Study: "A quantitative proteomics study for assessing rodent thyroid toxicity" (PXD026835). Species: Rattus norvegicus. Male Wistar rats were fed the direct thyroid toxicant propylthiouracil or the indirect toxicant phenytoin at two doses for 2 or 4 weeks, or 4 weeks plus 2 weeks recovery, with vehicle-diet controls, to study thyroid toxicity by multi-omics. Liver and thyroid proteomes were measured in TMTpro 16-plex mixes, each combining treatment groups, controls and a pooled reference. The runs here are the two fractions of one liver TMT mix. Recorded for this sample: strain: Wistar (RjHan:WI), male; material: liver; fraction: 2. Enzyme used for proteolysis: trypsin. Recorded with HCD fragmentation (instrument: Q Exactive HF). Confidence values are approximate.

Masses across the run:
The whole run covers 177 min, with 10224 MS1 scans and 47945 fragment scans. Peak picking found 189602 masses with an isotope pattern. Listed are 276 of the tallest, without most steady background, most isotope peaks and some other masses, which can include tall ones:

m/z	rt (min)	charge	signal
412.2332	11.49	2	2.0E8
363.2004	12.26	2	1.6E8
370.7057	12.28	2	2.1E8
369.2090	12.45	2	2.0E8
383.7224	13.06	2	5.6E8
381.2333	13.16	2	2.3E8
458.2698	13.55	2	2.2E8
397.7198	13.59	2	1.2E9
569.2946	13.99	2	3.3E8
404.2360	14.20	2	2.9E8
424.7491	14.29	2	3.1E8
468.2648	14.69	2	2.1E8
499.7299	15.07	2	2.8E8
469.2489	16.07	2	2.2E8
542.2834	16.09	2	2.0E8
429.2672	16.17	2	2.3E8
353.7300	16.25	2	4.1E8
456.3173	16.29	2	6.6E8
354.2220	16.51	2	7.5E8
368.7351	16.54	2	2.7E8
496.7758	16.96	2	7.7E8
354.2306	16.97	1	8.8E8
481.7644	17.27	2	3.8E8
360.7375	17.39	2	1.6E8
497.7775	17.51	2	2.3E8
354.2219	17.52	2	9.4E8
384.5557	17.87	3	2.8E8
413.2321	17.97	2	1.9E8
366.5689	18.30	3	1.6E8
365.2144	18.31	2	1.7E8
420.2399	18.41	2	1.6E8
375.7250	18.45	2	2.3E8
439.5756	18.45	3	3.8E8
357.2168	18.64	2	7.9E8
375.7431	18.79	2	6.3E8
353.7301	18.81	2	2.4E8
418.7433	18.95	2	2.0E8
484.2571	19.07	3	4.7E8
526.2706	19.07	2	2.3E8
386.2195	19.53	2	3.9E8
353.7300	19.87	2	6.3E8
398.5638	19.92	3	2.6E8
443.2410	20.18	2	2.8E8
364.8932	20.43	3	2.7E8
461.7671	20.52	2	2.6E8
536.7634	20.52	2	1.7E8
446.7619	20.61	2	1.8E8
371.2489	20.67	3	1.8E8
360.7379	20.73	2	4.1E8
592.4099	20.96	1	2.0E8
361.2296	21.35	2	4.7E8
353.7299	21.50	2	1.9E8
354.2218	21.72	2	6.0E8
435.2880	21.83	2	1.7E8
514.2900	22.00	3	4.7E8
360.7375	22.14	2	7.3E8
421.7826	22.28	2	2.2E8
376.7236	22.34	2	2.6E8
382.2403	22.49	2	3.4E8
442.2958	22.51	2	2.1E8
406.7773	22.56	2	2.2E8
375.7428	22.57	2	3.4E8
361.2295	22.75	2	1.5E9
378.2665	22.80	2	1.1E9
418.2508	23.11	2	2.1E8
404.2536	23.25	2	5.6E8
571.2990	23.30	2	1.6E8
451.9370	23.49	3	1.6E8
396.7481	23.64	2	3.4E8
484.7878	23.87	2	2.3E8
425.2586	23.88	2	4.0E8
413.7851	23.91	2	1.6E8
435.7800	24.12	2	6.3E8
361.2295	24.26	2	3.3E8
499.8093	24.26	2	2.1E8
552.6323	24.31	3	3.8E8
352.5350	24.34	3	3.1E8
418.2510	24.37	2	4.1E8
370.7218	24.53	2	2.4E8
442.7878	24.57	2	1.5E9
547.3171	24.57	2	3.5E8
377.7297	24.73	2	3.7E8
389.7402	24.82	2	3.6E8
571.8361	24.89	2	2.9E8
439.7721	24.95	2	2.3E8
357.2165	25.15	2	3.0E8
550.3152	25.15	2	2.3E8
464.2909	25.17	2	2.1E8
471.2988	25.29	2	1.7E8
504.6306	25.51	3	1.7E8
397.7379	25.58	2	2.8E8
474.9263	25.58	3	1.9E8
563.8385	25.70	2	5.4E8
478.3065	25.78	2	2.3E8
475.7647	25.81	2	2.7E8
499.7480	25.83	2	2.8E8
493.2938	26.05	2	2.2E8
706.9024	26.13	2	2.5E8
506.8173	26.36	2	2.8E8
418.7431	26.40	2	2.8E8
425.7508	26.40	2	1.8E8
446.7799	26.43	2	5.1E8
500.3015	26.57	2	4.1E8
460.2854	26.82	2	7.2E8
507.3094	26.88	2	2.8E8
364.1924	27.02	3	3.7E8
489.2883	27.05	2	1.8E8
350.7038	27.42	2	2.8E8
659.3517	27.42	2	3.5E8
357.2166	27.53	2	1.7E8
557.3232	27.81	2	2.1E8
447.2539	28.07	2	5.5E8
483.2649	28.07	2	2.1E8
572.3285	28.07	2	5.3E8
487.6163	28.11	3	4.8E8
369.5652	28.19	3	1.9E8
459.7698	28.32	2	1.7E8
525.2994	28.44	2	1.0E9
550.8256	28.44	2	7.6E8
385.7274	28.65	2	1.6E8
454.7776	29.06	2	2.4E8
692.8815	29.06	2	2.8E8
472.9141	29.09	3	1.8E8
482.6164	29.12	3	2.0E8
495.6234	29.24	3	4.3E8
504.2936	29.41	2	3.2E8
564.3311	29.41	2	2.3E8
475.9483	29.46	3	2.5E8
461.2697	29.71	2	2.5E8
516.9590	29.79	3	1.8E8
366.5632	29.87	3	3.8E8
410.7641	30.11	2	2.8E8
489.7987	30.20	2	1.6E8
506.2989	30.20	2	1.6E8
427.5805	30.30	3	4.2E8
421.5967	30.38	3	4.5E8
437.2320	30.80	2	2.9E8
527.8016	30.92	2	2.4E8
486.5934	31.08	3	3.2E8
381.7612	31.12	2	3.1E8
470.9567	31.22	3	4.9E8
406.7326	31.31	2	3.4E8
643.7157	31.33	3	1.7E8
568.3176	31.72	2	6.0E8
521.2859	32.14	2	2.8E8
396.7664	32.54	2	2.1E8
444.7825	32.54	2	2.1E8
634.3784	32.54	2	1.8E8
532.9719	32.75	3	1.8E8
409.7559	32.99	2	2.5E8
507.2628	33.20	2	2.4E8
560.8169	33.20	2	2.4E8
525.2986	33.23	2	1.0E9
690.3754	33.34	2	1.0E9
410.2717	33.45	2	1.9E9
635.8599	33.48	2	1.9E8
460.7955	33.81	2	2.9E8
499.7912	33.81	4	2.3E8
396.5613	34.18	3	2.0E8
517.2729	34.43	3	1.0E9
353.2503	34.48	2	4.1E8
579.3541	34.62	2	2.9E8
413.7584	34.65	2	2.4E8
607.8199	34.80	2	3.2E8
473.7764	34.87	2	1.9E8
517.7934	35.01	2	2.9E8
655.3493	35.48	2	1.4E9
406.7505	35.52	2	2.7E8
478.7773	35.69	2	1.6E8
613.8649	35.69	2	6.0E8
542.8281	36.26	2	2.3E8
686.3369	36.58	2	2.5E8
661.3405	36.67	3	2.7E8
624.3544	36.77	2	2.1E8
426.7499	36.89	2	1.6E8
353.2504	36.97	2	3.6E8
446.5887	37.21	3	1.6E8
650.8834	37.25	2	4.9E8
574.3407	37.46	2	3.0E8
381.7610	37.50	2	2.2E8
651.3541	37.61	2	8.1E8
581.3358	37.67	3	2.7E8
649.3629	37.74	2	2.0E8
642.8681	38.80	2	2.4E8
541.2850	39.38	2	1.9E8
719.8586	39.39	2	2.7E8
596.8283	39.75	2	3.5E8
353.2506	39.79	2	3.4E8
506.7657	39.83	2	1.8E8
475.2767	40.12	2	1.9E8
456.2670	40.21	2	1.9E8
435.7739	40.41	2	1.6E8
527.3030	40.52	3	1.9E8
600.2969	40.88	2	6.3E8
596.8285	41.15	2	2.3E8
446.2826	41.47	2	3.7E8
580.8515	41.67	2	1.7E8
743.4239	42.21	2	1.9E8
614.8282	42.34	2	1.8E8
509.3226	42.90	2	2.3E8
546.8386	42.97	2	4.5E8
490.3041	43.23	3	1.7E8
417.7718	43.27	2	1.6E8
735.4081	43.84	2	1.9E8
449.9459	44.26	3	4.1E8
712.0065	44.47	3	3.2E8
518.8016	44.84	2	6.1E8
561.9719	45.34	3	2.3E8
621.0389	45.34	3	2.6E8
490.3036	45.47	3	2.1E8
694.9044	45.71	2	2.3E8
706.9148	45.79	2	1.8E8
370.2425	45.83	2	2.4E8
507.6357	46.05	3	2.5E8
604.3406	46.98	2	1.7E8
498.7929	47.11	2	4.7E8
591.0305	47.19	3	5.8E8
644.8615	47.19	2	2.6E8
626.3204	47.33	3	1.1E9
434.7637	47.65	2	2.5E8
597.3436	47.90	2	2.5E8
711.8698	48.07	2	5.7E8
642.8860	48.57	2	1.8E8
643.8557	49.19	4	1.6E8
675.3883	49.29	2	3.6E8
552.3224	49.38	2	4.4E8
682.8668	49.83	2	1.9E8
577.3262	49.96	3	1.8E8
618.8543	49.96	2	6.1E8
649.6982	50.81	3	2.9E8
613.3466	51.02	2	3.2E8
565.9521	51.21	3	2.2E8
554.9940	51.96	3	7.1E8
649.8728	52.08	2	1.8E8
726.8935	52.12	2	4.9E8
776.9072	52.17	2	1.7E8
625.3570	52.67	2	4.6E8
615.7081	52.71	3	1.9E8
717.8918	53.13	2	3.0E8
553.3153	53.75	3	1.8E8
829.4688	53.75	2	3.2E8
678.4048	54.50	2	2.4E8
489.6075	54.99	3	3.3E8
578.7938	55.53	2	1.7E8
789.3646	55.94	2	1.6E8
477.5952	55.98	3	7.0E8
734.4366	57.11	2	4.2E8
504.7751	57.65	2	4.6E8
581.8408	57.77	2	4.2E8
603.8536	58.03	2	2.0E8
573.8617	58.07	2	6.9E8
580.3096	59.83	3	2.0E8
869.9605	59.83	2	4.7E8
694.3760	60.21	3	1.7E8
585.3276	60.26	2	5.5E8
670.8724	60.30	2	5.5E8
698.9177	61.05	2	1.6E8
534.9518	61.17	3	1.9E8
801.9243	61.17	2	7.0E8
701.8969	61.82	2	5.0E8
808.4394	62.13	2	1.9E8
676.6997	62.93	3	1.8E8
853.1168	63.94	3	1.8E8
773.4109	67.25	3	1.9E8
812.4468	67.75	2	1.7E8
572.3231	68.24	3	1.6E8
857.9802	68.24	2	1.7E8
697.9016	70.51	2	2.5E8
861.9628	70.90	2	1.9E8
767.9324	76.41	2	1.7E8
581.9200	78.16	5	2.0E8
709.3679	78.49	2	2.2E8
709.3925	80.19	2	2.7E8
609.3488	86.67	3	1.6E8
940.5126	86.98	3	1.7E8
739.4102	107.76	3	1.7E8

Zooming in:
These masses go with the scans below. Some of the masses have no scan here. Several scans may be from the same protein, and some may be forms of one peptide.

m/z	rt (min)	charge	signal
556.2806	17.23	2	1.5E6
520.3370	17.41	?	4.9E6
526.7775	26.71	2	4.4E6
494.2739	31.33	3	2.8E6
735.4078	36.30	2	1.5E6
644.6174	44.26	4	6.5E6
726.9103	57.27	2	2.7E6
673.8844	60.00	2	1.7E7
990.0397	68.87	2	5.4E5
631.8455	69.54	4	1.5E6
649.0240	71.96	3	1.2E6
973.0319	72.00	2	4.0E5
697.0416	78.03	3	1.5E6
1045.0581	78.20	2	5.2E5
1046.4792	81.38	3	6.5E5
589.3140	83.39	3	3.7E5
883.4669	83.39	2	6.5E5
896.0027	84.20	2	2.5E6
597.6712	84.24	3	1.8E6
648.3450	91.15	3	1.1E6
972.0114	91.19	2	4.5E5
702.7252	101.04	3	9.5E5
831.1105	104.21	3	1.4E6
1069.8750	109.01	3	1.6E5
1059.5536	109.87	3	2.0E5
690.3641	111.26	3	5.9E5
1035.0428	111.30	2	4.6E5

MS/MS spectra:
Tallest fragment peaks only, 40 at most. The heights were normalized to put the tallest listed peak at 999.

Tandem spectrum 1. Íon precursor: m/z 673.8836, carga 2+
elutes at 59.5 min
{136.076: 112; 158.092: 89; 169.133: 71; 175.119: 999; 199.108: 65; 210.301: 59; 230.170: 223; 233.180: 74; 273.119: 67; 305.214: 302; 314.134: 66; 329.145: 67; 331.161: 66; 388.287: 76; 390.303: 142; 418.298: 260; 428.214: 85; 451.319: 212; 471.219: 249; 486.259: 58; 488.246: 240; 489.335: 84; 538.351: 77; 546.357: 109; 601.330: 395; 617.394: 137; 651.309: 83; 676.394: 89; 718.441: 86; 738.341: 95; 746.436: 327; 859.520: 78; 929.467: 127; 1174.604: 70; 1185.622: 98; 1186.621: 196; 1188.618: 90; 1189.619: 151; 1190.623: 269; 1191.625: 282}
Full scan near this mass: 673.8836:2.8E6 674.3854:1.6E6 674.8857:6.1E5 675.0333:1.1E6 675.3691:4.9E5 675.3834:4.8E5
Sequence: (tmtpro)-LAGAELPTDR, 99%
Assignments:
{136.076: 112 (?); 158.092: 89 (y1-17); 169.133: 71 (?); 175.119: 999 (y1); 199.108: 65 (int(PT)); 210.301: 59 (?); 230.170: 223 (?); 233.180: 74 (?); 273.119: 67 (y2-17); 305.214: 302 (intact tag); 314.134: 66 (int(PTD)); 329.145: 67 (int(AGAE)); 331.161: 66 (?); 388.287: 76 (?); 390.303: 142 (a1); 418.298: 260 (b1); 428.214: 85 (?); 451.319: 212 (?); 471.219: 249 (y4-17); 486.259: 58 (?); 488.246: 240 (y4); 489.335: 84 (b2); 538.351: 77 (?); 546.357: 109 (b3); 601.330: 395 (y5); 617.394: 137 (b4); 651.309: 83 (?); 676.394: 89 (?); 718.441: 86 (a5); 738.341: 95 (?); 746.436: 327 (b5); 859.520: 78 (b6); 929.467: 127 (y9); 1174.604: 70 (?); 1185.622: 98 (?); 1186.621: 196 (?); 1188.618: 90 (?); 1189.619: 151 (?); 1190.623: 269 (?); 1191.625: 282 (?)}

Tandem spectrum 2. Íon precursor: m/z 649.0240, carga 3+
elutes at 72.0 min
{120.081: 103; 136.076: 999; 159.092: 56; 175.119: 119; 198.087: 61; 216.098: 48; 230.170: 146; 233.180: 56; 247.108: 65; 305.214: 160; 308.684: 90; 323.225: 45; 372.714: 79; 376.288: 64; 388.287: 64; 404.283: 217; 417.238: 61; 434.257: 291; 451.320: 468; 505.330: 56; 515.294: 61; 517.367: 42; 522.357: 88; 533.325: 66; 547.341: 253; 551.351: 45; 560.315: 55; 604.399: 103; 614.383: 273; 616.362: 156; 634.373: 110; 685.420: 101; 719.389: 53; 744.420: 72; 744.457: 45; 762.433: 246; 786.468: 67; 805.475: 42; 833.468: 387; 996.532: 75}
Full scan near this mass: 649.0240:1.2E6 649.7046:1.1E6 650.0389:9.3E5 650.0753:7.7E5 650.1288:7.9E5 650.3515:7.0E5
Sequence: (tmtpro)-EISQAYYTAYK(tmtpro), 99%
Assignments:
{120.081: 103 (?); 136.076: 999 (Y immonium); 159.092: 56 (?); 175.119: 119 (?); 198.087: 61 (int(SQ-18)); 216.098: 48 (int(SQ)); 230.170: 146 (?); 233.180: 56 (?); 247.108: 65 (?); 305.214: 160 (intact tag); 308.684: 90 (?); 323.225: 45 (?); 372.714: 79 (?); 376.288: 64 (?); 388.287: 64 (?); 404.283: 217 (?); 417.238: 61 (?); 434.257: 291 (b1); 451.320: 468 (y1); 505.330: 56 (?); 515.294: 61 (?); 517.367: 42 (?); 522.357: 88 (?); 533.325: 66 (?); 547.341: 253 (b2); 551.351: 45 (?); 560.315: 55 (?); 604.399: 103 (?); 614.383: 273 (y2); 616.362: 156 (b3-18); 634.373: 110 (b3); 685.420: 101 (y3); 719.389: 53 (?); 744.420: 72 (b4-18); 744.457: 45 (?); 762.433: 246 (b4); 786.468: 67 (y4); 805.475: 42 (a5); 833.468: 387 (b5); 996.532: 75 (b6)}

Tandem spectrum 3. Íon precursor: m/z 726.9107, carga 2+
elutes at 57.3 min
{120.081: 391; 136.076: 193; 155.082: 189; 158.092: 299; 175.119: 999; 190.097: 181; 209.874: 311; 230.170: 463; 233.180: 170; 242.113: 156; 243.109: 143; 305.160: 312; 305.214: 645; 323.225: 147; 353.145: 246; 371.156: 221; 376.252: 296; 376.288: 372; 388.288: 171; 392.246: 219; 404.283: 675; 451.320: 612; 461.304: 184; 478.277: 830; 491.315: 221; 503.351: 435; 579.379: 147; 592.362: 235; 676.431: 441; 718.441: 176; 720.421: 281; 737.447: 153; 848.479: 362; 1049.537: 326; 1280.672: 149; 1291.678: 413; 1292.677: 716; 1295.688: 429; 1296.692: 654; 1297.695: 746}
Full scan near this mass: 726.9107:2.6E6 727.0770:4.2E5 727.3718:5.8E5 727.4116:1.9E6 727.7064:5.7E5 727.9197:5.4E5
Sequence: (tmtpro)-VVTNQEGVFR, 99%
Assignments:
{120.081: 391 (F immonium); 136.076: 193 (?); 155.082: 189 (?); 158.092: 299 (y1-17); 175.119: 999 (y1); 190.097: 181 (?); 209.874: 311 (?); 230.170: 463 (?); 233.180: 170 (?); 242.113: 156 (?); 243.109: 143 (?); 305.160: 312 (y2-17); 305.214: 645 (intact tag); 323.225: 147 (?); 353.145: 246 (?); 371.156: 221 (?); 376.252: 296 (?); 376.288: 372 (a1); 388.288: 171 (?); 392.246: 219 (?); 404.283: 675 (b1); 451.320: 612 (?); 461.304: 184 (?); 478.277: 830 (y4); 491.315: 221 (?); 503.351: 435 (b2); 579.379: 147 (?); 592.362: 235 (?); 676.431: 441 (?); 718.441: 176 (b4); 720.421: 281 (?); 737.447: 153 (?); 848.479: 362 (?); 1049.537: 326 (y9); 1280.672: 149 (?); 1291.678: 413 (?); 1292.677: 716 (?); 1295.688: 429 (?); 1296.692: 654 (?); 1297.695: 746 (?)}

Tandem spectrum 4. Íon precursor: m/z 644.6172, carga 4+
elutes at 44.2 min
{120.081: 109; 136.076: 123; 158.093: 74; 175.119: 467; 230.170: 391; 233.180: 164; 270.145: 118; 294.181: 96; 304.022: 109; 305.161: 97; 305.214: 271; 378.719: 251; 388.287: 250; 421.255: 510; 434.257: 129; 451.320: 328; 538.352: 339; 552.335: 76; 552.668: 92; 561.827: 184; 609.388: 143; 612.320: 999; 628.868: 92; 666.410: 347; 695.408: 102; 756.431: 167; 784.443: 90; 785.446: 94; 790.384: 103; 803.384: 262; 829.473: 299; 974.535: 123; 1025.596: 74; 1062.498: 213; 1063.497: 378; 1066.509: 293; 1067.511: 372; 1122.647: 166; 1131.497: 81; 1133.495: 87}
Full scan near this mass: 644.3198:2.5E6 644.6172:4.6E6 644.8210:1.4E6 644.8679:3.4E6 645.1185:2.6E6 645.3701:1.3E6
Sequence: unassigned

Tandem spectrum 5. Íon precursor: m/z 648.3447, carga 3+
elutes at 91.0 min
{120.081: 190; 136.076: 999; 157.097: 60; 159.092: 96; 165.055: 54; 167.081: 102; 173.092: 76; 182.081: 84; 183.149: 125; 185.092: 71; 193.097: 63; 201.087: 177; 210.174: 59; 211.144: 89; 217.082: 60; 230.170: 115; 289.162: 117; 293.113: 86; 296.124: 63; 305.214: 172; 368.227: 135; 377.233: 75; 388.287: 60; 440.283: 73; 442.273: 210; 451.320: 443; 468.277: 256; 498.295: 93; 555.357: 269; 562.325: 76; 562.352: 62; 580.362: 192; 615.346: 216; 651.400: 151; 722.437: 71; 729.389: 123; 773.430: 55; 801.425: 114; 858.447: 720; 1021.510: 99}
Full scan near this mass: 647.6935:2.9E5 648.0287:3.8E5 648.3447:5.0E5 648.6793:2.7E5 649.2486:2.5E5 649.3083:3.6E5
Sequence: (tmtpro)-YFWGYAEAAEK(tmtpro), 99%
Assignments:
{120.081: 190 (F immonium); 136.076: 999 (Y immonium); 157.097: 60 (?); 159.092: 96 (W immonium); 165.055: 54 (?); 167.081: 102 (?); 173.092: 76 (int(AE-28)); 182.081: 84 (?); 183.149: 125 (?); 185.092: 71 (?); 193.097: 63 (?); 201.087: 177 (int(AE)); 210.174: 59 (?); 211.144: 89 (?); 217.082: 60 (?); 230.170: 115 (?); 289.162: 117 (?); 293.113: 86 (?); 296.124: 63 (?); 305.214: 172 (intact tag); 368.227: 135 (?); 377.233: 75 (?); 388.287: 60 (?); 440.283: 73 (a1); 442.273: 210 (?); 451.320: 443 (y1); 468.277: 256 (b1); 498.295: 93 (?); 555.357: 269 (?); 562.325: 76 (?); 562.352: 62 (y2-18); 580.362: 192 (y2); 615.346: 216 (b2); 651.400: 151 (y3); 722.437: 71 (y4); 729.389: 123 (?); 773.430: 55 (a3); 801.425: 114 (b3); 858.447: 720 (b4); 1021.510: 99 (b5)}

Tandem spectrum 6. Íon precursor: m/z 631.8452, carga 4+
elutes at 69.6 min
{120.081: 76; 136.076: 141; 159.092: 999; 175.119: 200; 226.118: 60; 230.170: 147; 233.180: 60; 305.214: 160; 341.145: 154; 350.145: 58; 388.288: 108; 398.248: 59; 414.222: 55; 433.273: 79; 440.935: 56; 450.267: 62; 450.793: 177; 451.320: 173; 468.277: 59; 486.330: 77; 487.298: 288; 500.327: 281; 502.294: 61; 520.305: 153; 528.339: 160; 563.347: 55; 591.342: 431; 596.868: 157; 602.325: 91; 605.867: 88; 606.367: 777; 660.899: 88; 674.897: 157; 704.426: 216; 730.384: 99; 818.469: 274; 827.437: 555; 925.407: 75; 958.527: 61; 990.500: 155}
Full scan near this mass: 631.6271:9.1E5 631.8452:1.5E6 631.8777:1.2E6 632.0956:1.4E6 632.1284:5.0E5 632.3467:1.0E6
Sequence: (tmtpro)-YK(tmtpro)VPDHWYPQDLQAR, 99%
Assignments:
{120.081: 76 (?); 136.076: 141 (Y immonium); 159.092: 999 (W immonium); 175.119: 200 (y1); 226.118: 60 (int(PQ)); 230.170: 147 (?); 233.180: 60 (?); 305.214: 160 (intact tag); 341.145: 154 (int(PQD)); 350.145: 58 (int(PDH)); 388.288: 108 (?); 398.248: 59 (?); 414.222: 55 (y7^2); 433.273: 79 (?); 440.935: 56 (?); 450.267: 62 (b6^3); 450.793: 177 (b2^2); 451.320: 173 (?); 468.277: 59 (b1); 486.330: 77 (?); 487.298: 288 (y4); 500.327: 281 (b3^2); 502.294: 61 (?); 520.305: 153 (?); 528.339: 160 (?); 563.347: 55 (?); 591.342: 431 (?); 596.868: 157 (?); 602.325: 91 (y5); 605.867: 88 (?); 606.367: 777 (b5^2); 660.899: 88 (?); 674.897: 157 (b6^2); 704.426: 216 (?); 730.384: 99 (y6); 818.469: 274 (?); 827.437: 555 (y7); 925.407: 75 (?); 958.527: 61 (?); 990.500: 155 (y8)}

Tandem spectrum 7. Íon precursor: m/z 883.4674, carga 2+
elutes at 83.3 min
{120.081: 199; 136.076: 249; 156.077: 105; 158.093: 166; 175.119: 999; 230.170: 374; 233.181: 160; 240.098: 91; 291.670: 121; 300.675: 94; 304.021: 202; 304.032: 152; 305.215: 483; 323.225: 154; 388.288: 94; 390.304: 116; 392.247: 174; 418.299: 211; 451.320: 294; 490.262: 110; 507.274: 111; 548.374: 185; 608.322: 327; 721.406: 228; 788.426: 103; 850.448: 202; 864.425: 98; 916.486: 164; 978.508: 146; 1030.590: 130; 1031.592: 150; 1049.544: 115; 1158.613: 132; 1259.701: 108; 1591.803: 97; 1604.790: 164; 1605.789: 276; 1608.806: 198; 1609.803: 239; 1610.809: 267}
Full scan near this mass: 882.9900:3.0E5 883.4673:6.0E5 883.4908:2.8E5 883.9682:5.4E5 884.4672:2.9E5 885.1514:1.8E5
Sequence: (tmtpro)-SSEIEQAVQSLDR, 99%
Assignments:
{120.081: 199 (?); 136.076: 249 (?); 156.077: 105 (?); 158.093: 166 (y1-17); 175.119: 999 (y1); 230.170: 374 (?); 233.181: 160 (?); 240.098: 91 (?); 291.670: 121 (?); 300.675: 94 (?); 304.021: 202 (?); 304.032: 152 (?); 305.215: 483 (intact tag); 323.225: 154 (?); 388.288: 94 (?); 390.304: 116 (?); 392.247: 174 (b1); 418.299: 211 (?); 451.320: 294 (?); 490.262: 110 (y4); 507.274: 111 (?); 548.374: 185 (?); 608.322: 327 (b3); 721.406: 228 (b4); 788.426: 103 (y7); 850.448: 202 (b5); 864.425: 98 (?); 916.486: 164 (y8); 978.508: 146 (b6); 1030.590: 130 (?); 1031.592: 150 (?); 1049.544: 115 (b7); 1158.613: 132 (y10); 1259.701: 108 (?); 1591.803: 97 (b12); 1604.790: 164 (?); 1605.789: 276 (?); 1608.806: 198 (?); 1609.803: 239 (?); 1610.809: 267 (?)}

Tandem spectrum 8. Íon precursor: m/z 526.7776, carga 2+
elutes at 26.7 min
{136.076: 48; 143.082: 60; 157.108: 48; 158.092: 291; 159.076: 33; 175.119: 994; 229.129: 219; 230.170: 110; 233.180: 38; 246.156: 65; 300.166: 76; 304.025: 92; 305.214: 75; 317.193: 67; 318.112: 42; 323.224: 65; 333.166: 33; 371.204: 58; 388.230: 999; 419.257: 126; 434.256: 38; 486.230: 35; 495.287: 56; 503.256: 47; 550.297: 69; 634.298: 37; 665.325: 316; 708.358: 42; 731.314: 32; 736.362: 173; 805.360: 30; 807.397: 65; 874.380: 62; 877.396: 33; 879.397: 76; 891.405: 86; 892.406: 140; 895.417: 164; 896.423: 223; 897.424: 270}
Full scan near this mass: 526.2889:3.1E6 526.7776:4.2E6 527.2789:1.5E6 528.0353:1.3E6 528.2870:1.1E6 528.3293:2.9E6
Sequence: (tmtpro)-NMDAAAR, 99%
Assignments:
{136.076: 48 (?); 143.082: 60 (int(AA)); 157.108: 48 (y1-18); 158.092: 291 (y1-17); 159.076: 33 (?); 175.119: 994 (y1); 229.129: 219 (y2-17); 230.170: 110 (?); 233.180: 38 (?); 246.156: 65 (y2); 300.166: 76 (y3-17); 304.025: 92 (?); 305.214: 75 (intact tag); 317.193: 67 (y3); 318.112: 42 (int(MDA)); 323.224: 65 (?); 333.166: 33 (?); 371.204: 58 (y4-17); 388.230: 999 (y4); 419.257: 126 (b1); 434.256: 38 (?); 486.230: 35 (y5-17); 495.287: 56 (?); 503.256: 47 (y5); 550.297: 69 (b2); 634.298: 37 (y6); 665.325: 316 (b3); 708.358: 42 (?); 731.314: 32 (?); 736.362: 173 (b4); 805.360: 30 (?); 807.397: 65 (b5); 874.380: 62 (?); 877.396: 33 (?); 879.397: 76 (?); 891.405: 86 (?); 892.406: 140 (?); 895.417: 164 (?); 896.423: 223 (?); 897.424: 270 (?)}

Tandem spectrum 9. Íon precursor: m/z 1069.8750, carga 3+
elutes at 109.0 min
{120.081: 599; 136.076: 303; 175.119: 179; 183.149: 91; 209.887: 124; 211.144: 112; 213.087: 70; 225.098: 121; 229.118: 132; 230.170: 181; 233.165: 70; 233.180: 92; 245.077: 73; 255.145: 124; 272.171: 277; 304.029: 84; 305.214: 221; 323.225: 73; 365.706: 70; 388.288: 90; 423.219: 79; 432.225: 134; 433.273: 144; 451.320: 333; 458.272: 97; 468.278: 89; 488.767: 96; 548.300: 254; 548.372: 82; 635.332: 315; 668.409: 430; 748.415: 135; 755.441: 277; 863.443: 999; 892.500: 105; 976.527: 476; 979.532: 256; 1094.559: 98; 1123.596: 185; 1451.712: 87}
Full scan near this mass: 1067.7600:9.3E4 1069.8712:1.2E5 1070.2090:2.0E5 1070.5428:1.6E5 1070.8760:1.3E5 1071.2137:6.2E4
Sequence: (tmtpro)-QDSIDLFLGNYSVDELDSHSPLSVPR, 99%
Assignments:
{120.081: 599 (F immonium); 136.076: 303 (Y immonium); 175.119: 179 (y1); 183.149: 91 (int(PL-28)); 209.887: 124 (?); 211.144: 112 (int(PL)); 213.087: 70 (?); 225.098: 121 (int(SH)); 229.118: 132 (int(ID)); 230.170: 181 (?); 233.165: 70 (?); 233.180: 92 (?); 245.077: 73 (int(DE)); 255.145: 124 (y2-17); 272.171: 277 (y2); 304.029: 84 (?); 305.214: 221 (intact tag); 323.225: 73 (?); 365.706: 70 (?); 388.288: 90 (?); 423.219: 79 (?); 432.225: 134 (int(FLGN)); 433.273: 144 (b1); 451.320: 333 (?); 458.272: 97 (y4); 468.278: 89 (?); 488.767: 96 (?); 548.300: 254 (b2); 548.372: 82 (?); 635.332: 315 (b3); 668.409: 430 (y6); 748.415: 135 (b4); 755.441: 277 (y7); 863.443: 999 (b5); 892.500: 105 (y8); 976.527: 476 (b6); 979.532: 256 (y9); 1094.559: 98 (y10); 1123.596: 185 (b7); 1451.712: 87 (y13)}

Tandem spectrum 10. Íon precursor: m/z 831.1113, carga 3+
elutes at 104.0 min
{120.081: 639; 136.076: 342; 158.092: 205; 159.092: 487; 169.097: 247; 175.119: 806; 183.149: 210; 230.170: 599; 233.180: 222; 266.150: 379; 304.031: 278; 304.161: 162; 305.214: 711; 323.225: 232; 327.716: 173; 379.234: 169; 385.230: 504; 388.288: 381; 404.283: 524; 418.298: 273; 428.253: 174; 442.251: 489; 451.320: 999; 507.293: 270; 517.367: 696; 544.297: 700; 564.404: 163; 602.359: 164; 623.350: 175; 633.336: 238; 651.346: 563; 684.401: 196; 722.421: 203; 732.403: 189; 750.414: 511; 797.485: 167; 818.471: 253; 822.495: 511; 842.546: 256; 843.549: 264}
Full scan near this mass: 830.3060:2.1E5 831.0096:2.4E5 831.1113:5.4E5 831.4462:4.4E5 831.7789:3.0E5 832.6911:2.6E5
Sequence: (tmtpro)-WGTDEDK(tmtpro)FTEILC(cam)LR, 60%
Assignments:
{120.081: 639 (F immonium); 136.076: 342 (?); 158.092: 205 (y1-17); 159.092: 487 (W immonium); 169.097: 247 (?); 175.119: 806 (y1); 183.149: 210 (?); 230.170: 599 (?); 233.180: 222 (?); 266.150: 379 (?); 304.031: 278 (?); 304.161: 162 (?); 305.214: 711 (intact tag); 323.225: 232 (?); 327.716: 173 (?); 379.234: 169 (?); 385.230: 504 (?); 388.288: 381 (?); 404.283: 524 (?); 418.298: 273 (?); 428.253: 174 (?); 442.251: 489 (?); 451.320: 999 (?); 507.293: 270 (?); 517.367: 696 (?); 544.297: 700 (y4-17); 564.404: 163 (?); 602.359: 164 (?); 623.350: 175 (?); 633.336: 238 (?); 651.346: 563 (?); 684.401: 196 (?); 722.421: 203 (?); 732.403: 189 (?); 750.414: 511 (?); 797.485: 167 (?); 818.471: 253 (?); 822.495: 511 (?); 842.546: 256 (?); 843.549: 264 (?)}

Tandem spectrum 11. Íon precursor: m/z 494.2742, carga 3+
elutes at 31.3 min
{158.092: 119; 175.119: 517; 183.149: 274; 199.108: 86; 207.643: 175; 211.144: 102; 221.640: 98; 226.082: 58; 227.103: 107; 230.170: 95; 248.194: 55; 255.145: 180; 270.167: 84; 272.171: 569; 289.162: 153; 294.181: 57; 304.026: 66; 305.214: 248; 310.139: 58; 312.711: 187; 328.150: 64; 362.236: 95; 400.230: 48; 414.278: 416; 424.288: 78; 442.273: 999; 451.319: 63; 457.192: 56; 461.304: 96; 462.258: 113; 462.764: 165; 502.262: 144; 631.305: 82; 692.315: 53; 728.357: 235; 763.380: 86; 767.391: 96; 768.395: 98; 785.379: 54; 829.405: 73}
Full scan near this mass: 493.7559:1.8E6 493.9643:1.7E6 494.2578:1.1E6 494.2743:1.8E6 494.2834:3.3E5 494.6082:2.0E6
Sequence: (tmtpro)-HPLTPETEPR, 99%
Assignments:
{158.092: 119 (y1-17); 175.119: 517 (y1); 183.149: 274 (int(PL-28)); 199.108: 86 (int(TP)); 207.643: 175 (?); 211.144: 102 (int(PL)); 221.640: 98 (b1^2); 226.082: 58 (?); 227.103: 107 (int(PE)); 230.170: 95 (?); 248.194: 55 (?); 255.145: 180 (y2-17); 270.167: 84 (b2^2); 272.171: 569 (y2); 289.162: 153 (?); 294.181: 57 (?); 304.026: 66 (?); 305.214: 248 (intact tag); 310.139: 58 (int(TPE-18)); 312.711: 187 (?); 328.150: 64 (int(TPE)); 362.236: 95 (?); 400.230: 48 (?); 414.278: 416 (a1); 424.288: 78 (?); 442.273: 999 (b1); 451.319: 63 (?); 457.192: 56 (int(PETE)); 461.304: 96 (?); 462.258: 113 (?); 462.764: 165 (?); 502.262: 144 (y4); 631.305: 82 (y5); 692.315: 53 (?); 728.357: 235 (y6); 763.380: 86 (?); 767.391: 96 (?); 768.395: 98 (?); 785.379: 54 (?); 829.405: 73 (y7)}

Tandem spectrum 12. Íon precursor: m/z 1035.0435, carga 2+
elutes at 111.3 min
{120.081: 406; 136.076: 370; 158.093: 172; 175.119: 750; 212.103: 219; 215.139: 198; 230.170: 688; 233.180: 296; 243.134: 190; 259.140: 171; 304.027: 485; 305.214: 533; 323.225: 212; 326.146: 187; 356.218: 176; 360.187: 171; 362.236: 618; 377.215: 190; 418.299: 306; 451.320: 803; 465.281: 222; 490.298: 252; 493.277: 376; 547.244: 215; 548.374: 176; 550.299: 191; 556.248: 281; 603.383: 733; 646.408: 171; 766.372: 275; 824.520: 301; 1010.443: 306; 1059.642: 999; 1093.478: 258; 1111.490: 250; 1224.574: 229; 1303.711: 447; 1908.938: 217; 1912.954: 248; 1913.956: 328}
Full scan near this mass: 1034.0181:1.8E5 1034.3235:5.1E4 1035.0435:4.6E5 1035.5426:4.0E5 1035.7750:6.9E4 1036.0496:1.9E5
Sequence: (tmtpro)-GMGTDEDTLIEILTTR, 99%
Assignments:
{120.081: 406 (?); 136.076: 370 (?); 158.093: 172 (y1-17); 175.119: 750 (y1); 212.103: 219 (?); 215.139: 198 (int(TL)); 230.170: 688 (?); 233.180: 296 (?); 243.134: 190 (int(IE)); 259.140: 171 (y2-17); 304.027: 485 (?); 305.214: 533 (intact tag); 323.225: 212 (?); 326.146: 187 (?); 356.218: 176 (int(LIE)); 360.187: 171 (y3-17); 362.236: 618 (b1); 377.215: 190 (y3); 418.299: 306 (?); 451.320: 803 (?); 465.281: 222 (a2); 490.298: 252 (y4); 493.277: 376 (b2); 547.244: 215 (?); 548.374: 176 (?); 550.299: 191 (b3); 556.248: 281 (?); 603.383: 733 (y5); 646.408: 171 (?); 766.372: 275 (b5); 824.520: 301 (?); 1010.443: 306 (b7); 1059.642: 999 (y9); 1093.478: 258 (b8-18); 1111.490: 250 (b8); 1224.574: 229 (b9); 1303.711: 447 (y11); 1908.938: 217 (?); 1912.954: 248 (?); 1913.956: 328 (?)}

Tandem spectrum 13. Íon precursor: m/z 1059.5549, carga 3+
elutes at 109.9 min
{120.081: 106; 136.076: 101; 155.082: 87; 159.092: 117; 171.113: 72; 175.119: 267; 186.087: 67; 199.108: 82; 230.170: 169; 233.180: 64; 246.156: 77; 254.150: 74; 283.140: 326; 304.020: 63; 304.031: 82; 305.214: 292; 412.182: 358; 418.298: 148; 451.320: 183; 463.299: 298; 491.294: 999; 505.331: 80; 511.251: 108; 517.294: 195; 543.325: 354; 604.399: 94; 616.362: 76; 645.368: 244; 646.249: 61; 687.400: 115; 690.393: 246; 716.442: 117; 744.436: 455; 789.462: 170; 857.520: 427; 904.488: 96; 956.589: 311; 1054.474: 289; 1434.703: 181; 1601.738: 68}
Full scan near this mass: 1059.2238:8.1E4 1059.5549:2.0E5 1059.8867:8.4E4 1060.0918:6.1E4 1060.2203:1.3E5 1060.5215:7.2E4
Sequence: (tmtpro)-WPGVIVP(ox)GQEVEEPTSNMDVFPTVAR isolated at M+2, 50% or (tmtpro)-WPGVIVPGQEVEEPTSNM(ox)DVFPTVAR isolated at M+2, 40%
The fragments leave the site open.
Assignments for the first candidate:
{120.081: 106 (F immonium); 136.076: 101 (?); 155.082: 87 (int(PG)); 159.092: 117 (W immonium); 171.113: 72 (int(VA)); 175.119: 267 (y1); 186.087: 67 (int(GQ)); 199.108: 82 (int(PT)); 230.170: 169 (?); 233.180: 64 (?); 246.156: 77 (y2); 254.150: 74 (int(PGV)); 283.140: 326 (?); 304.020: 63 (?); 304.031: 82 (?); 305.214: 292 (intact tag); 412.182: 358 (?); 418.298: 148 (?); 451.320: 183 (?); 463.299: 298 (a1); 491.294: 999 (b1); 505.331: 80 (?); 511.251: 108 (?); 517.294: 195 (?); 543.325: 354 (y5); 604.399: 94 (?); 616.362: 76 (?); 645.368: 244 (b3); 646.249: 61 (int(PTSNMD)); 687.400: 115 (?); 690.393: 246 (y6); 716.442: 117 (a4); 744.436: 455 (b4); 789.462: 170 (y7); 857.520: 427 (b5); 904.488: 96 (y8); 956.589: 311 (b6); 1054.474: 289 (?); 1434.703: 181 (y13); 1601.738: 68 (?)}

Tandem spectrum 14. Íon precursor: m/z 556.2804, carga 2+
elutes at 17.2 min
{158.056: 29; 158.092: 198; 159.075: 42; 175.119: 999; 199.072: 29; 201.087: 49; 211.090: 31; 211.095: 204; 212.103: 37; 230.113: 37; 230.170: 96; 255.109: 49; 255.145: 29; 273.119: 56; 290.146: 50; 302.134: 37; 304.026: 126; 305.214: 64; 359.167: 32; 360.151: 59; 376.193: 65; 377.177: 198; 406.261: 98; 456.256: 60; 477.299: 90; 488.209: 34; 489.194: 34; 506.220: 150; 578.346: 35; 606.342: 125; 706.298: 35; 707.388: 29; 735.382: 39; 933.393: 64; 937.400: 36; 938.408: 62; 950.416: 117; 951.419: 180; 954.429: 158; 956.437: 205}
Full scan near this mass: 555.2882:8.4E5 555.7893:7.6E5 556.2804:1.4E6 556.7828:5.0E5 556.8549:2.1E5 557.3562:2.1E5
Sequence: (tmtpro)-TAEESDR, 99%
Assignments:
{158.056: 29 (?); 158.092: 198 (y1-17); 159.075: 42 (?); 175.119: 999 (y1); 199.072: 29 (?); 201.087: 49 (int(AE)); 211.090: 31 (?); 211.095: 204 (?); 212.103: 37 (?); 230.113: 37 (?); 230.170: 96 (?); 255.109: 49 (?); 255.145: 29 (?); 273.119: 56 (y2-17); 290.146: 50 (y2); 302.134: 37 (?); 304.026: 126 (?); 305.214: 64 (intact tag); 359.167: 32 (y3-18); 360.151: 59 (y3-17); 376.193: 65 (?); 377.177: 198 (y3); 406.261: 98 (b1); 456.256: 60 (?); 477.299: 90 (b2); 488.209: 34 (y4-18); 489.194: 34 (y4-17); 506.220: 150 (y4); 578.346: 35 (a3); 606.342: 125 (b3); 706.298: 35 (y6); 707.388: 29 (a4); 735.382: 39 (b4); 933.393: 64 (?); 937.400: 36 (?); 938.408: 62 (?); 950.416: 117 (?); 951.419: 180 (?); 954.429: 158 (?); 956.437: 205 (?)}

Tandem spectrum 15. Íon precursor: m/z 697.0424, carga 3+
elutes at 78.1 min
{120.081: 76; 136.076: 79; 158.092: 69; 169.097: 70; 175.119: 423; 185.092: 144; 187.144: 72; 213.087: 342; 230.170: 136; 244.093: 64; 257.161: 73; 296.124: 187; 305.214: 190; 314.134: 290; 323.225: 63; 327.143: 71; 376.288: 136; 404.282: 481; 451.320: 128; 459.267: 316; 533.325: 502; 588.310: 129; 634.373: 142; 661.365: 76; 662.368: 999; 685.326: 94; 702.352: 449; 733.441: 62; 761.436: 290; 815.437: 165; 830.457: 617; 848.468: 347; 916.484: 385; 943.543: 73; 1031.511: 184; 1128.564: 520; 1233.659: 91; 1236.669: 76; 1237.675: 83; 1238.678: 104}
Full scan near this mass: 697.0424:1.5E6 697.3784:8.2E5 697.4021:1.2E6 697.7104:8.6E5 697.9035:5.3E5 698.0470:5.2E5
Sequence: (tmtpro)-VEEVSLPDTINEGQVR, 99%
Assignments:
{120.081: 76 (?); 136.076: 79 (?); 158.092: 69 (y1-17); 169.097: 70 (?); 175.119: 423 (y1); 185.092: 144 (int(PD-28)); 187.144: 72 (?); 213.087: 342 (int(PD)); 230.170: 136 (?); 244.093: 64 (int(NE)); 257.161: 73 (y2-17); 296.124: 187 (int(PDT-18)); 305.214: 190 (intact tag); 314.134: 290 (int(PDT)); 323.225: 63 (?); 327.143: 71 (?); 376.288: 136 (a1); 404.282: 481 (b1); 451.320: 128 (?); 459.267: 316 (y4); 533.325: 502 (b2); 588.310: 129 (y5); 634.373: 142 (a3); 661.365: 76 (?); 662.368: 999 (b3); 685.326: 94 (y6-17); 702.352: 449 (y6); 733.441: 62 (a4); 761.436: 290 (b4); 815.437: 165 (y7); 830.457: 617 (b5-18); 848.468: 347 (b5); 916.484: 385 (y8); 943.543: 73 (b6-18); 1031.511: 184 (y9); 1128.564: 520 (y10); 1233.659: 91 (?); 1236.669: 76 (?); 1237.675: 83 (?); 1238.678: 104 (?)}

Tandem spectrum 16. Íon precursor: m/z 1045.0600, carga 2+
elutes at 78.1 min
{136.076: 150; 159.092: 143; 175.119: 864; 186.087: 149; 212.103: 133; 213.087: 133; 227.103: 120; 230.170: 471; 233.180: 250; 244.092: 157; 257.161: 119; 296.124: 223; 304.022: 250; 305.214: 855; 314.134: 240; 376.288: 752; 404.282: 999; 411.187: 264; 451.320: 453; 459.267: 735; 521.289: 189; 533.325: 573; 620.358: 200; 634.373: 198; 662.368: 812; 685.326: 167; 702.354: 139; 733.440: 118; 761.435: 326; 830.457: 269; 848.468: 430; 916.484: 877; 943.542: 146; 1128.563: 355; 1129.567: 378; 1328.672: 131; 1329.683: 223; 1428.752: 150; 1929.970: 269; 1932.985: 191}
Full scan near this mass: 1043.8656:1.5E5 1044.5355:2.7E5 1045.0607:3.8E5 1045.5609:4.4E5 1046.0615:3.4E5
The same neutral mass as scan 15, at another charge and at about the same time. Recurring here: scan 15's b3, b4, b5, y1, y4, y6, y8 and y10.
Sequence: (tmtpro)-VEEVSLPDTINEGQVR, 99%
Assignments:
{136.076: 150 (?); 159.092: 143 (?); 175.119: 864 (y1); 186.087: 149 (int(GQ)); 212.103: 133 (?); 213.087: 133 (int(PD)); 227.103: 120 (?); 230.170: 471 (?); 233.180: 250 (?); 244.092: 157 (int(NE)); 257.161: 119 (y2-17); 296.124: 223 (int(PDT-18)); 304.022: 250 (?); 305.214: 855 (intact tag); 314.134: 240 (int(PDT)); 376.288: 752 (a1); 404.282: 999 (b1); 411.187: 264 (?); 451.320: 453 (?); 459.267: 735 (y4); 521.289: 189 (?); 533.325: 573 (b2); 620.358: 200 (?); 634.373: 198 (a3); 662.368: 812 (b3); 685.326: 167 (y6-17); 702.354: 139 (y6); 733.440: 118 (a4); 761.435: 326 (b4); 830.457: 269 (b5-18); 848.468: 430 (b5); 916.484: 877 (y8); 943.542: 146 (b6-18); 1128.563: 355 (y10); 1129.567: 378 (y10 isotope); 1328.672: 131 (y12); 1329.683: 223 (?); 1428.752: 150 (?); 1929.970: 269 (?); 1932.985: 191 (?)}

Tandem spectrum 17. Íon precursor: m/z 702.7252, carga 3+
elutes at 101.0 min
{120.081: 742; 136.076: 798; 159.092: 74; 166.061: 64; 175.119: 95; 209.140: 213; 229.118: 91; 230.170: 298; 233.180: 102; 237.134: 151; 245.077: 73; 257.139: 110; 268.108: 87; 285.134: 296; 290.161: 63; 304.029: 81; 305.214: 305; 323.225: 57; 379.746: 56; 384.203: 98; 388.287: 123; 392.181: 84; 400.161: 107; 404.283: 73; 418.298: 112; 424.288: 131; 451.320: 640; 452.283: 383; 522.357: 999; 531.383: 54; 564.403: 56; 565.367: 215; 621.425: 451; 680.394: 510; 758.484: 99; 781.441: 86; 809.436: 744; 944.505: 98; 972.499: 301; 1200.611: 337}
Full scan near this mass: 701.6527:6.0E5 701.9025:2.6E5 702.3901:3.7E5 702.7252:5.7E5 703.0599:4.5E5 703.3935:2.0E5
Sequence: (tmtpro)-FLDEYLDFHVAK(tmtpro) isolated at M+1, 99%
Assignments:
{120.081: 742 (F immonium); 136.076: 798 (Y immonium); 159.092: 74 (?); 166.061: 64 (?); 175.119: 95 (?); 209.140: 213 (int(HV-28)); 229.118: 91 (int(LD)); 230.170: 298 (?); 233.180: 102 (?); 237.134: 151 (int(HV)); 245.077: 73 (int(DE)); 257.139: 110 (int(FH-28)); 268.108: 87 (?); 285.134: 296 (int(FH)); 290.161: 63 (?); 304.029: 81 (?); 305.214: 305 (intact tag); 323.225: 57 (?); 379.746: 56 (y4^2); 384.203: 98 (int(FHV)); 388.287: 123 (?); 392.181: 84 (int(YLD)); 400.161: 107 (int(DFH)); 404.283: 73 (?); 418.298: 112 (?); 424.288: 131 (a1); 451.320: 640 (y1); 452.283: 383 (b1); 522.357: 999 (y2); 531.383: 54 (?); 564.403: 56 (?); 565.367: 215 (b2); 621.425: 451 (y3); 680.394: 510 (b3); 758.484: 99 (y4); 781.441: 86 (a4); 809.436: 744 (b4); 944.505: 98 (a5); 972.499: 301 (b5); 1200.611: 337 (b7)}

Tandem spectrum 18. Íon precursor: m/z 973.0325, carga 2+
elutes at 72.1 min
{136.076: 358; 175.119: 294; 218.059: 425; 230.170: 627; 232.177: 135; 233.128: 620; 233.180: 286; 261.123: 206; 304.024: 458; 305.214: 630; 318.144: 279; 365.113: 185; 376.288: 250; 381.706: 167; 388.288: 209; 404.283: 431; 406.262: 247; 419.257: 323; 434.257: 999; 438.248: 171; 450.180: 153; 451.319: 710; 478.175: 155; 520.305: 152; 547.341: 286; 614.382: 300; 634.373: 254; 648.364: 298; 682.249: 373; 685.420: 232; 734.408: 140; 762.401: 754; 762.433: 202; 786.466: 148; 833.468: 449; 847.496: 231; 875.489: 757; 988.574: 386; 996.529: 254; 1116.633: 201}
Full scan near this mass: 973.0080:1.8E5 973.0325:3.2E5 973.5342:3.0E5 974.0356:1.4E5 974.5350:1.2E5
Same neutral mass as scan 2, in a different charge state and at about the same time. Recurring here: that scan's b3, b4, b5, b6, y1, y2, y3 and y4.
Sequence: (tmtpro)-EISQAYYTAYK(tmtpro), 99%
Assignments:
{136.076: 358 (Y immonium); 175.119: 294 (?); 218.059: 425 (?); 230.170: 627 (?); 232.177: 135 (?); 233.128: 620 (?); 233.180: 286 (?); 261.123: 206 (?); 304.024: 458 (?); 305.214: 630 (intact tag); 318.144: 279 (?); 365.113: 185 (?); 376.288: 250 (?); 381.706: 167 (?); 388.288: 209 (?); 404.283: 431 (?); 406.262: 247 (a1); 419.257: 323 (?); 434.257: 999 (b1); 438.248: 171 (?); 450.180: 153 (?); 451.319: 710 (y1); 478.175: 155 (?); 520.305: 152 (?); 547.341: 286 (b2); 614.382: 300 (y2); 634.373: 254 (b3); 648.364: 298 (?); 682.249: 373 (?); 685.420: 232 (y3); 734.408: 140 (?); 762.401: 754 (?); 762.433: 202 (b4); 786.466: 148 (y4); 833.468: 449 (b5); 847.496: 231 (?); 875.489: 757 (?); 988.574: 386 (?); 996.529: 254 (b6); 1116.633: 201 (?)}

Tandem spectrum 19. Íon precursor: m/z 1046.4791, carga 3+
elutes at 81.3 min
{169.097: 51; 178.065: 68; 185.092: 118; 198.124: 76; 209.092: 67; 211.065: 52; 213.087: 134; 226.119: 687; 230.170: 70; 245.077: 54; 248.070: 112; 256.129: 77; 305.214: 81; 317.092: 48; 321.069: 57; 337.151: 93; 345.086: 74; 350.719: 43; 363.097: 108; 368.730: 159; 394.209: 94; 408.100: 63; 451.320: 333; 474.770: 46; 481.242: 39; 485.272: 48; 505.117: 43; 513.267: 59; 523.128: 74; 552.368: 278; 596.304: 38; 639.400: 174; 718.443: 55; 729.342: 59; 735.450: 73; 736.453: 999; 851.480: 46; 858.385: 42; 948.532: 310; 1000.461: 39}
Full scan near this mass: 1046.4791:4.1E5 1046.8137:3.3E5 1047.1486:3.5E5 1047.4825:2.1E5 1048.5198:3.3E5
Sequence: (ac)-AEPQPASSGLTDEAALSC(cam)C(cam)SDPDPSTK(tmtpro), 60%
Assignments:
{169.097: 51 (int(PA)); 178.065: 68 (?); 185.092: 118 (int(PS)); 198.124: 76 (int(PQ-28)); 209.092: 67 (?); 211.065: 52 (?); 213.087: 134 (int(DP)); 226.119: 687 (int(PQ)); 230.170: 70 (?); 245.077: 54 (int(DE)); 248.070: 112 (int(SC(cam))); 256.129: 77 (int(PAS)); 305.214: 81 (intact tag); 317.092: 48 (?); 321.069: 57 (int(C(cam)C(cam))); 337.151: 93 (?); 345.086: 74 (int(C(cam)SD-18)); 350.719: 43 (?); 363.097: 108 (int(C(cam)SD)); 368.730: 159 (y4^2); 394.209: 94 (int(PQPA)); 408.100: 63 (int(SC(cam)C(cam))); 451.320: 333 (y1); 474.770: 46 (y6^2); 481.242: 39 (int(PQPAS)); 485.272: 48 (?); 505.117: 43 (?); 513.267: 59 (int(PASSGL)); 523.128: 74 (int(C(cam)C(cam)SD)); 552.368: 278 (y2); 596.304: 38 (?); 639.400: 174 (y3); 718.443: 55 (y4-18); 729.342: 59 (?); 735.450: 73 (?); 736.453: 999 (y4); 851.480: 46 (y5); 858.385: 42 (?); 948.532: 310 (y6); 1000.461: 39 (?)}

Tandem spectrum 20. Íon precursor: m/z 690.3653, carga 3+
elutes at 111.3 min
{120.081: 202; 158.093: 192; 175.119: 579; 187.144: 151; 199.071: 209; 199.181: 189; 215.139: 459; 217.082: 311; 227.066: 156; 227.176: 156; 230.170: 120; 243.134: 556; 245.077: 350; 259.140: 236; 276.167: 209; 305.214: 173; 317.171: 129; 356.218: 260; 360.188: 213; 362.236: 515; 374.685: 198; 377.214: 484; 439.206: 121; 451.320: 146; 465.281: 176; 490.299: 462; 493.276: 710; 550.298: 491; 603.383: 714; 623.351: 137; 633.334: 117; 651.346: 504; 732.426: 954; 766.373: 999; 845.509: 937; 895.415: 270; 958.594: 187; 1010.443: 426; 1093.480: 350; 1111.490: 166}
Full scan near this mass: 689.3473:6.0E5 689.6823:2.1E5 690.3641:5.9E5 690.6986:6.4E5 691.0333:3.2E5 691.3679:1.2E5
The same neutral mass as scan 12, at another charge and at about the same time. Shared peaks include that scan's b3, b5, b7, b8, y1, y3, y4 and y5.
Sequence: (tmtpro)-GMGTDEDTLIEILTTR, 99%
Assignments:
{120.081: 202 (?); 158.093: 192 (y1-17); 175.119: 579 (y1); 187.144: 151 (int(TL-28)); 199.071: 209 (int(TD-18)); 199.181: 189 (int(LI-28)); 215.139: 459 (int(TL)); 217.082: 311 (int(TD)); 227.066: 156 (int(DE-18)); 227.176: 156 (int(LI)); 230.170: 120 (?); 243.134: 556 (int(IE)); 245.077: 350 (int(DE)); 259.140: 236 (y2-17); 276.167: 209 (y2); 305.214: 173 (intact tag); 317.171: 129 (?); 356.218: 260 (int(LIE)); 360.188: 213 (y3-17); 362.236: 515 (b1); 374.685: 198 (?); 377.214: 484 (y3); 439.206: 121 (?); 451.320: 146 (?); 465.281: 176 (a2); 490.299: 462 (y4); 493.276: 710 (b2); 550.298: 491 (b3); 603.383: 714 (y5); 623.351: 137 (a4); 633.334: 117 (b4-18); 651.346: 504 (b4); 732.426: 954 (y6); 766.373: 999 (b5); 845.509: 937 (y7); 895.415: 270 (b6); 958.594: 187 (y8); 1010.443: 426 (b7); 1093.480: 350 (b8-18); 1111.490: 166 (b8)}

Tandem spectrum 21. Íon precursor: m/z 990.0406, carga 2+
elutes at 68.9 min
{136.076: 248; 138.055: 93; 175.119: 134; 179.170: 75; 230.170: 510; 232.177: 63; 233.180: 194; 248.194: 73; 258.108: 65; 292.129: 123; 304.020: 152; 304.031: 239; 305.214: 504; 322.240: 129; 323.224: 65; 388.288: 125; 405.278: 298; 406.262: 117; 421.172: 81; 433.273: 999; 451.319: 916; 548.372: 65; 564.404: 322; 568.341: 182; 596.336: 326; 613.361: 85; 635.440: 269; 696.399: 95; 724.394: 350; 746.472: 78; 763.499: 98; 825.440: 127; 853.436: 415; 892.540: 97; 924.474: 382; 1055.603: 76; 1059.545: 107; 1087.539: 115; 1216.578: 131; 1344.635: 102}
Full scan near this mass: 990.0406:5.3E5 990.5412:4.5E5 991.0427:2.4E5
Sequence: (tmtpro)-QYQEAYEQALK(tmtpro), 99%
Assignments:
{136.076: 248 (Y immonium); 138.055: 93 (?); 175.119: 134 (?); 179.170: 75 (?); 230.170: 510 (?); 232.177: 63 (?); 233.180: 194 (?); 248.194: 73 (?); 258.108: 65 (int(QE)); 292.129: 123 (int(YQ)); 304.020: 152 (?); 304.031: 239 (?); 305.214: 504 (intact tag); 322.240: 129 (?); 323.224: 65 (?); 388.288: 125 (?); 405.278: 298 (a1); 406.262: 117 (?); 421.172: 81 (int(YQE)); 433.273: 999 (b1); 451.319: 916 (y1); 548.372: 65 (?); 564.404: 322 (y2); 568.341: 182 (a2); 596.336: 326 (b2); 613.361: 85 (?); 635.440: 269 (y3); 696.399: 95 (a3); 724.394: 350 (b3); 746.472: 78 (y4-17); 763.499: 98 (y4); 825.440: 127 (a4); 853.436: 415 (b4); 892.540: 97 (y5); 924.474: 382 (b5); 1055.603: 76 (y6); 1059.545: 107 (a6); 1087.539: 115 (b6); 1216.578: 131 (b7); 1344.635: 102 (b8)}

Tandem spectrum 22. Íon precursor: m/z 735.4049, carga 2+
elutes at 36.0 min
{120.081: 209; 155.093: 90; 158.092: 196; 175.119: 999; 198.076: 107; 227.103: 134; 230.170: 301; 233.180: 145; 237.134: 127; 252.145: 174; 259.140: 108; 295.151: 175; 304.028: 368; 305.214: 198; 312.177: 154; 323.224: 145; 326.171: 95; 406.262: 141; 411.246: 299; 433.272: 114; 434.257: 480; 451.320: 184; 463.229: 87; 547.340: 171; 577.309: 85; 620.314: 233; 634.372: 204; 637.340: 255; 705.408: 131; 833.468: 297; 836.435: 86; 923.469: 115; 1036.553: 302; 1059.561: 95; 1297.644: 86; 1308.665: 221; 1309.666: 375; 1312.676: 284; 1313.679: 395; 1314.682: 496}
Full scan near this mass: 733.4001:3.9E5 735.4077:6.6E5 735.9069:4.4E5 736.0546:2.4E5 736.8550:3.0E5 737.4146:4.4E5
Sequence: (tmtpro)-ELSAQPEVHR, 99%
Assignments:
{120.081: 209 (?); 155.093: 90 (?); 158.092: 196 (y1-17); 175.119: 999 (y1); 198.076: 107 (?); 227.103: 134 (int(PE)); 230.170: 301 (?); 233.180: 145 (?); 237.134: 127 (int(VH)); 252.145: 174 (?); 259.140: 108 (?); 295.151: 175 (y2-17); 304.028: 368 (?); 305.214: 198 (intact tag); 312.177: 154 (y2); 323.224: 145 (?); 326.171: 95 (int(PEV)); 406.262: 141 (a1); 411.246: 299 (y3); 433.272: 114 (?); 434.257: 480 (b1); 451.320: 184 (?); 463.229: 87 (int(PEVH)); 547.340: 171 (b2); 577.309: 85 (?); 620.314: 233 (y5-17); 634.372: 204 (b3); 637.340: 255 (y5); 705.408: 131 (b4); 833.468: 297 (b5); 836.435: 86 (y7); 923.469: 115 (y8); 1036.553: 302 (y9); 1059.561: 95 (b7); 1297.644: 86 (?); 1308.665: 221 (?); 1309.666: 375 (?); 1312.676: 284 (?); 1313.679: 395 (?); 1314.682: 496 (?)}

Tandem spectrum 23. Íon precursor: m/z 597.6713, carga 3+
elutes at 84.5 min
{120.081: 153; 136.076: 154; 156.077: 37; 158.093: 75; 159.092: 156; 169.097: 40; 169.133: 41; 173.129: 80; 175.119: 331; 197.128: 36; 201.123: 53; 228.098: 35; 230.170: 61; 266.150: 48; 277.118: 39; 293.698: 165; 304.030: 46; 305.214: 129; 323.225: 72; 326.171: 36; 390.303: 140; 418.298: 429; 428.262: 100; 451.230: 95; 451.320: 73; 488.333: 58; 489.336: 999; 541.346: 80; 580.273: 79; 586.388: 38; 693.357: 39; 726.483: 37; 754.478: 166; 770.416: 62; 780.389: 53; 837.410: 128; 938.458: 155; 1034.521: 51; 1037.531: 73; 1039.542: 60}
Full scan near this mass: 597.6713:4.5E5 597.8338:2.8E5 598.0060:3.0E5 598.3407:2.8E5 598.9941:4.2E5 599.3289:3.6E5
Sequence: (tmtpro)-IAPPAVTGSLEFER, 99%
Assignments:
{120.081: 153 (F immonium); 136.076: 154 (?); 156.077: 37 (?); 158.093: 75 (y1-17); 159.092: 156 (?); 169.097: 40 (int(AP)); 169.133: 41 (?); 173.129: 80 (int(VT-28)); 175.119: 331 (y1); 197.128: 36 (?); 201.123: 53 (int(VT)); 228.098: 35 (?); 230.170: 61 (?); 266.150: 48 (int(APP)); 277.118: 39 (int(EF)); 293.698: 165 (?); 304.030: 46 (?); 305.214: 129 (intact tag); 323.225: 72 (?); 326.171: 36 (?); 390.303: 140 (a1); 418.298: 429 (b1); 428.262: 100 (?); 451.230: 95 (y3); 451.320: 73 (?); 488.333: 58 (?); 489.336: 999 (b2); 541.346: 80 (?); 580.273: 79 (y4); 586.388: 38 (b3); 693.357: 39 (y5); 726.483: 37 (a5); 754.478: 166 (b5); 770.416: 62 (?); 780.389: 53 (y6); 837.410: 128 (y7); 938.458: 155 (y8); 1034.521: 51 (?); 1037.531: 73 (y9); 1039.542: 60 (?)}

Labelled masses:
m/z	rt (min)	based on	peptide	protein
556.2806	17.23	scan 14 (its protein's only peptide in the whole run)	(tmtpro)-TAEESDR	Afdn (rests on one peptide)
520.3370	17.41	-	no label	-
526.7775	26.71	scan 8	(tmtpro)-NMDAAAR	Sts
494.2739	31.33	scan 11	(tmtpro)-HPLTPETEPR	Sts
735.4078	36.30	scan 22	(tmtpro)-ELSAQPEVHR	Sacm1l
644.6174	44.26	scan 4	no label	-
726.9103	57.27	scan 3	(tmtpro)-VVTNQEGVFR	Sacm1l
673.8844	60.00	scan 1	(tmtpro)-LAGAELPTDR	Sts
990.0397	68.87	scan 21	(tmtpro)-QYQEAYEQALK(tmtpro)	Anxa3
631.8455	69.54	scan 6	(tmtpro)-YK(tmtpro)VPDHWYPQDLQAR	Gstt1
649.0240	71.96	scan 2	(tmtpro)-EISQAYYTAYK(tmtpro)	Anxa3
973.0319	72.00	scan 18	(tmtpro)-EISQAYYTAYK(tmtpro)	Anxa3
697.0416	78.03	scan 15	(tmtpro)-VEEVSLPDTINEGQVR	Ptgr2
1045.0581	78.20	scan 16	(tmtpro)-VEEVSLPDTINEGQVR	Ptgr2
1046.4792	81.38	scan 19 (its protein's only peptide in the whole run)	(ac)-AEPQPASSGLTDEAALSC(cam)C(cam)SDPDPSTK(tmtpro) (uncertain)	Glo1, if the peptide is right (rests on one peptide)
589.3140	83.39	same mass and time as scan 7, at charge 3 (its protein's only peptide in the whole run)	(tmtpro)-SSEIEQAVQSLDR	Arpc5l (rests on one peptide)
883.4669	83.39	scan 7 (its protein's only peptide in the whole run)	(tmtpro)-SSEIEQAVQSLDR	Arpc5l (rests on one peptide)
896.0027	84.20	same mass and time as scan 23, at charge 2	(tmtpro)-IAPPAVTGSLEFER	Mgst2
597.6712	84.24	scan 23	(tmtpro)-IAPPAVTGSLEFER	Mgst2
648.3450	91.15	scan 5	(tmtpro)-YFWGYAEAAEK(tmtpro)	Mgst2
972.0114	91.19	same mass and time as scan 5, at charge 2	(tmtpro)-YFWGYAEAAEK(tmtpro)	Mgst2
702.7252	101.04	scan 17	(tmtpro)-FLDEYLDFHVAK(tmtpro) isolated at M+1	Mgst2
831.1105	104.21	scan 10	(tmtpro)-WGTDEDK(tmtpro)FTEILC(cam)LR (uncertain)	Anxa3, if the peptide is right
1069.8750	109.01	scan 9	(tmtpro)-QDSIDLFLGNYSVDELDSHSPLSVPR	Sacm1l
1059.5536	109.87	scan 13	(tmtpro)-WPGVIVP(ox)GQEVEEPTSNMDVFPTVAR isolated at M+2 (site uncertain)	Sts
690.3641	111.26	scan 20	(tmtpro)-GMGTDEDTLIEILTTR	Anxa3
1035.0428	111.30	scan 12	(tmtpro)-GMGTDEDTLIEILTTR	Anxa3

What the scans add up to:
- Scans 1, 8, 11 and 13: 4 peptides of Steryl-sulfatase (Sts, P15589). These scans cover residues 383-418, 512-521 and 528-534 of its 577 residues.
- Scans 2, 12, 18, 20 and 21: 3 peptides of Annexin A3 (Anxa3, P14669). These scans cover residues 60-70, 106-121 and 128-138 of its 324 residues. Scan 10 may belong here too.
- Scans 3, 9 and 22: 3 peptides of Phosphatidylinositol-3-phosphatase SAC1 (Sacm1l, Q9ES21). These scans cover residues 175-184, 377-386 and 492-517 of its 587 residues.
- Scans 5, 17 and 23: 3 peptides of Microsomal glutathione S-transferase 2 (Mgst2, A6JV75). These scans cover residues 35-48, 93-103 and 130-141 of its 147 residues.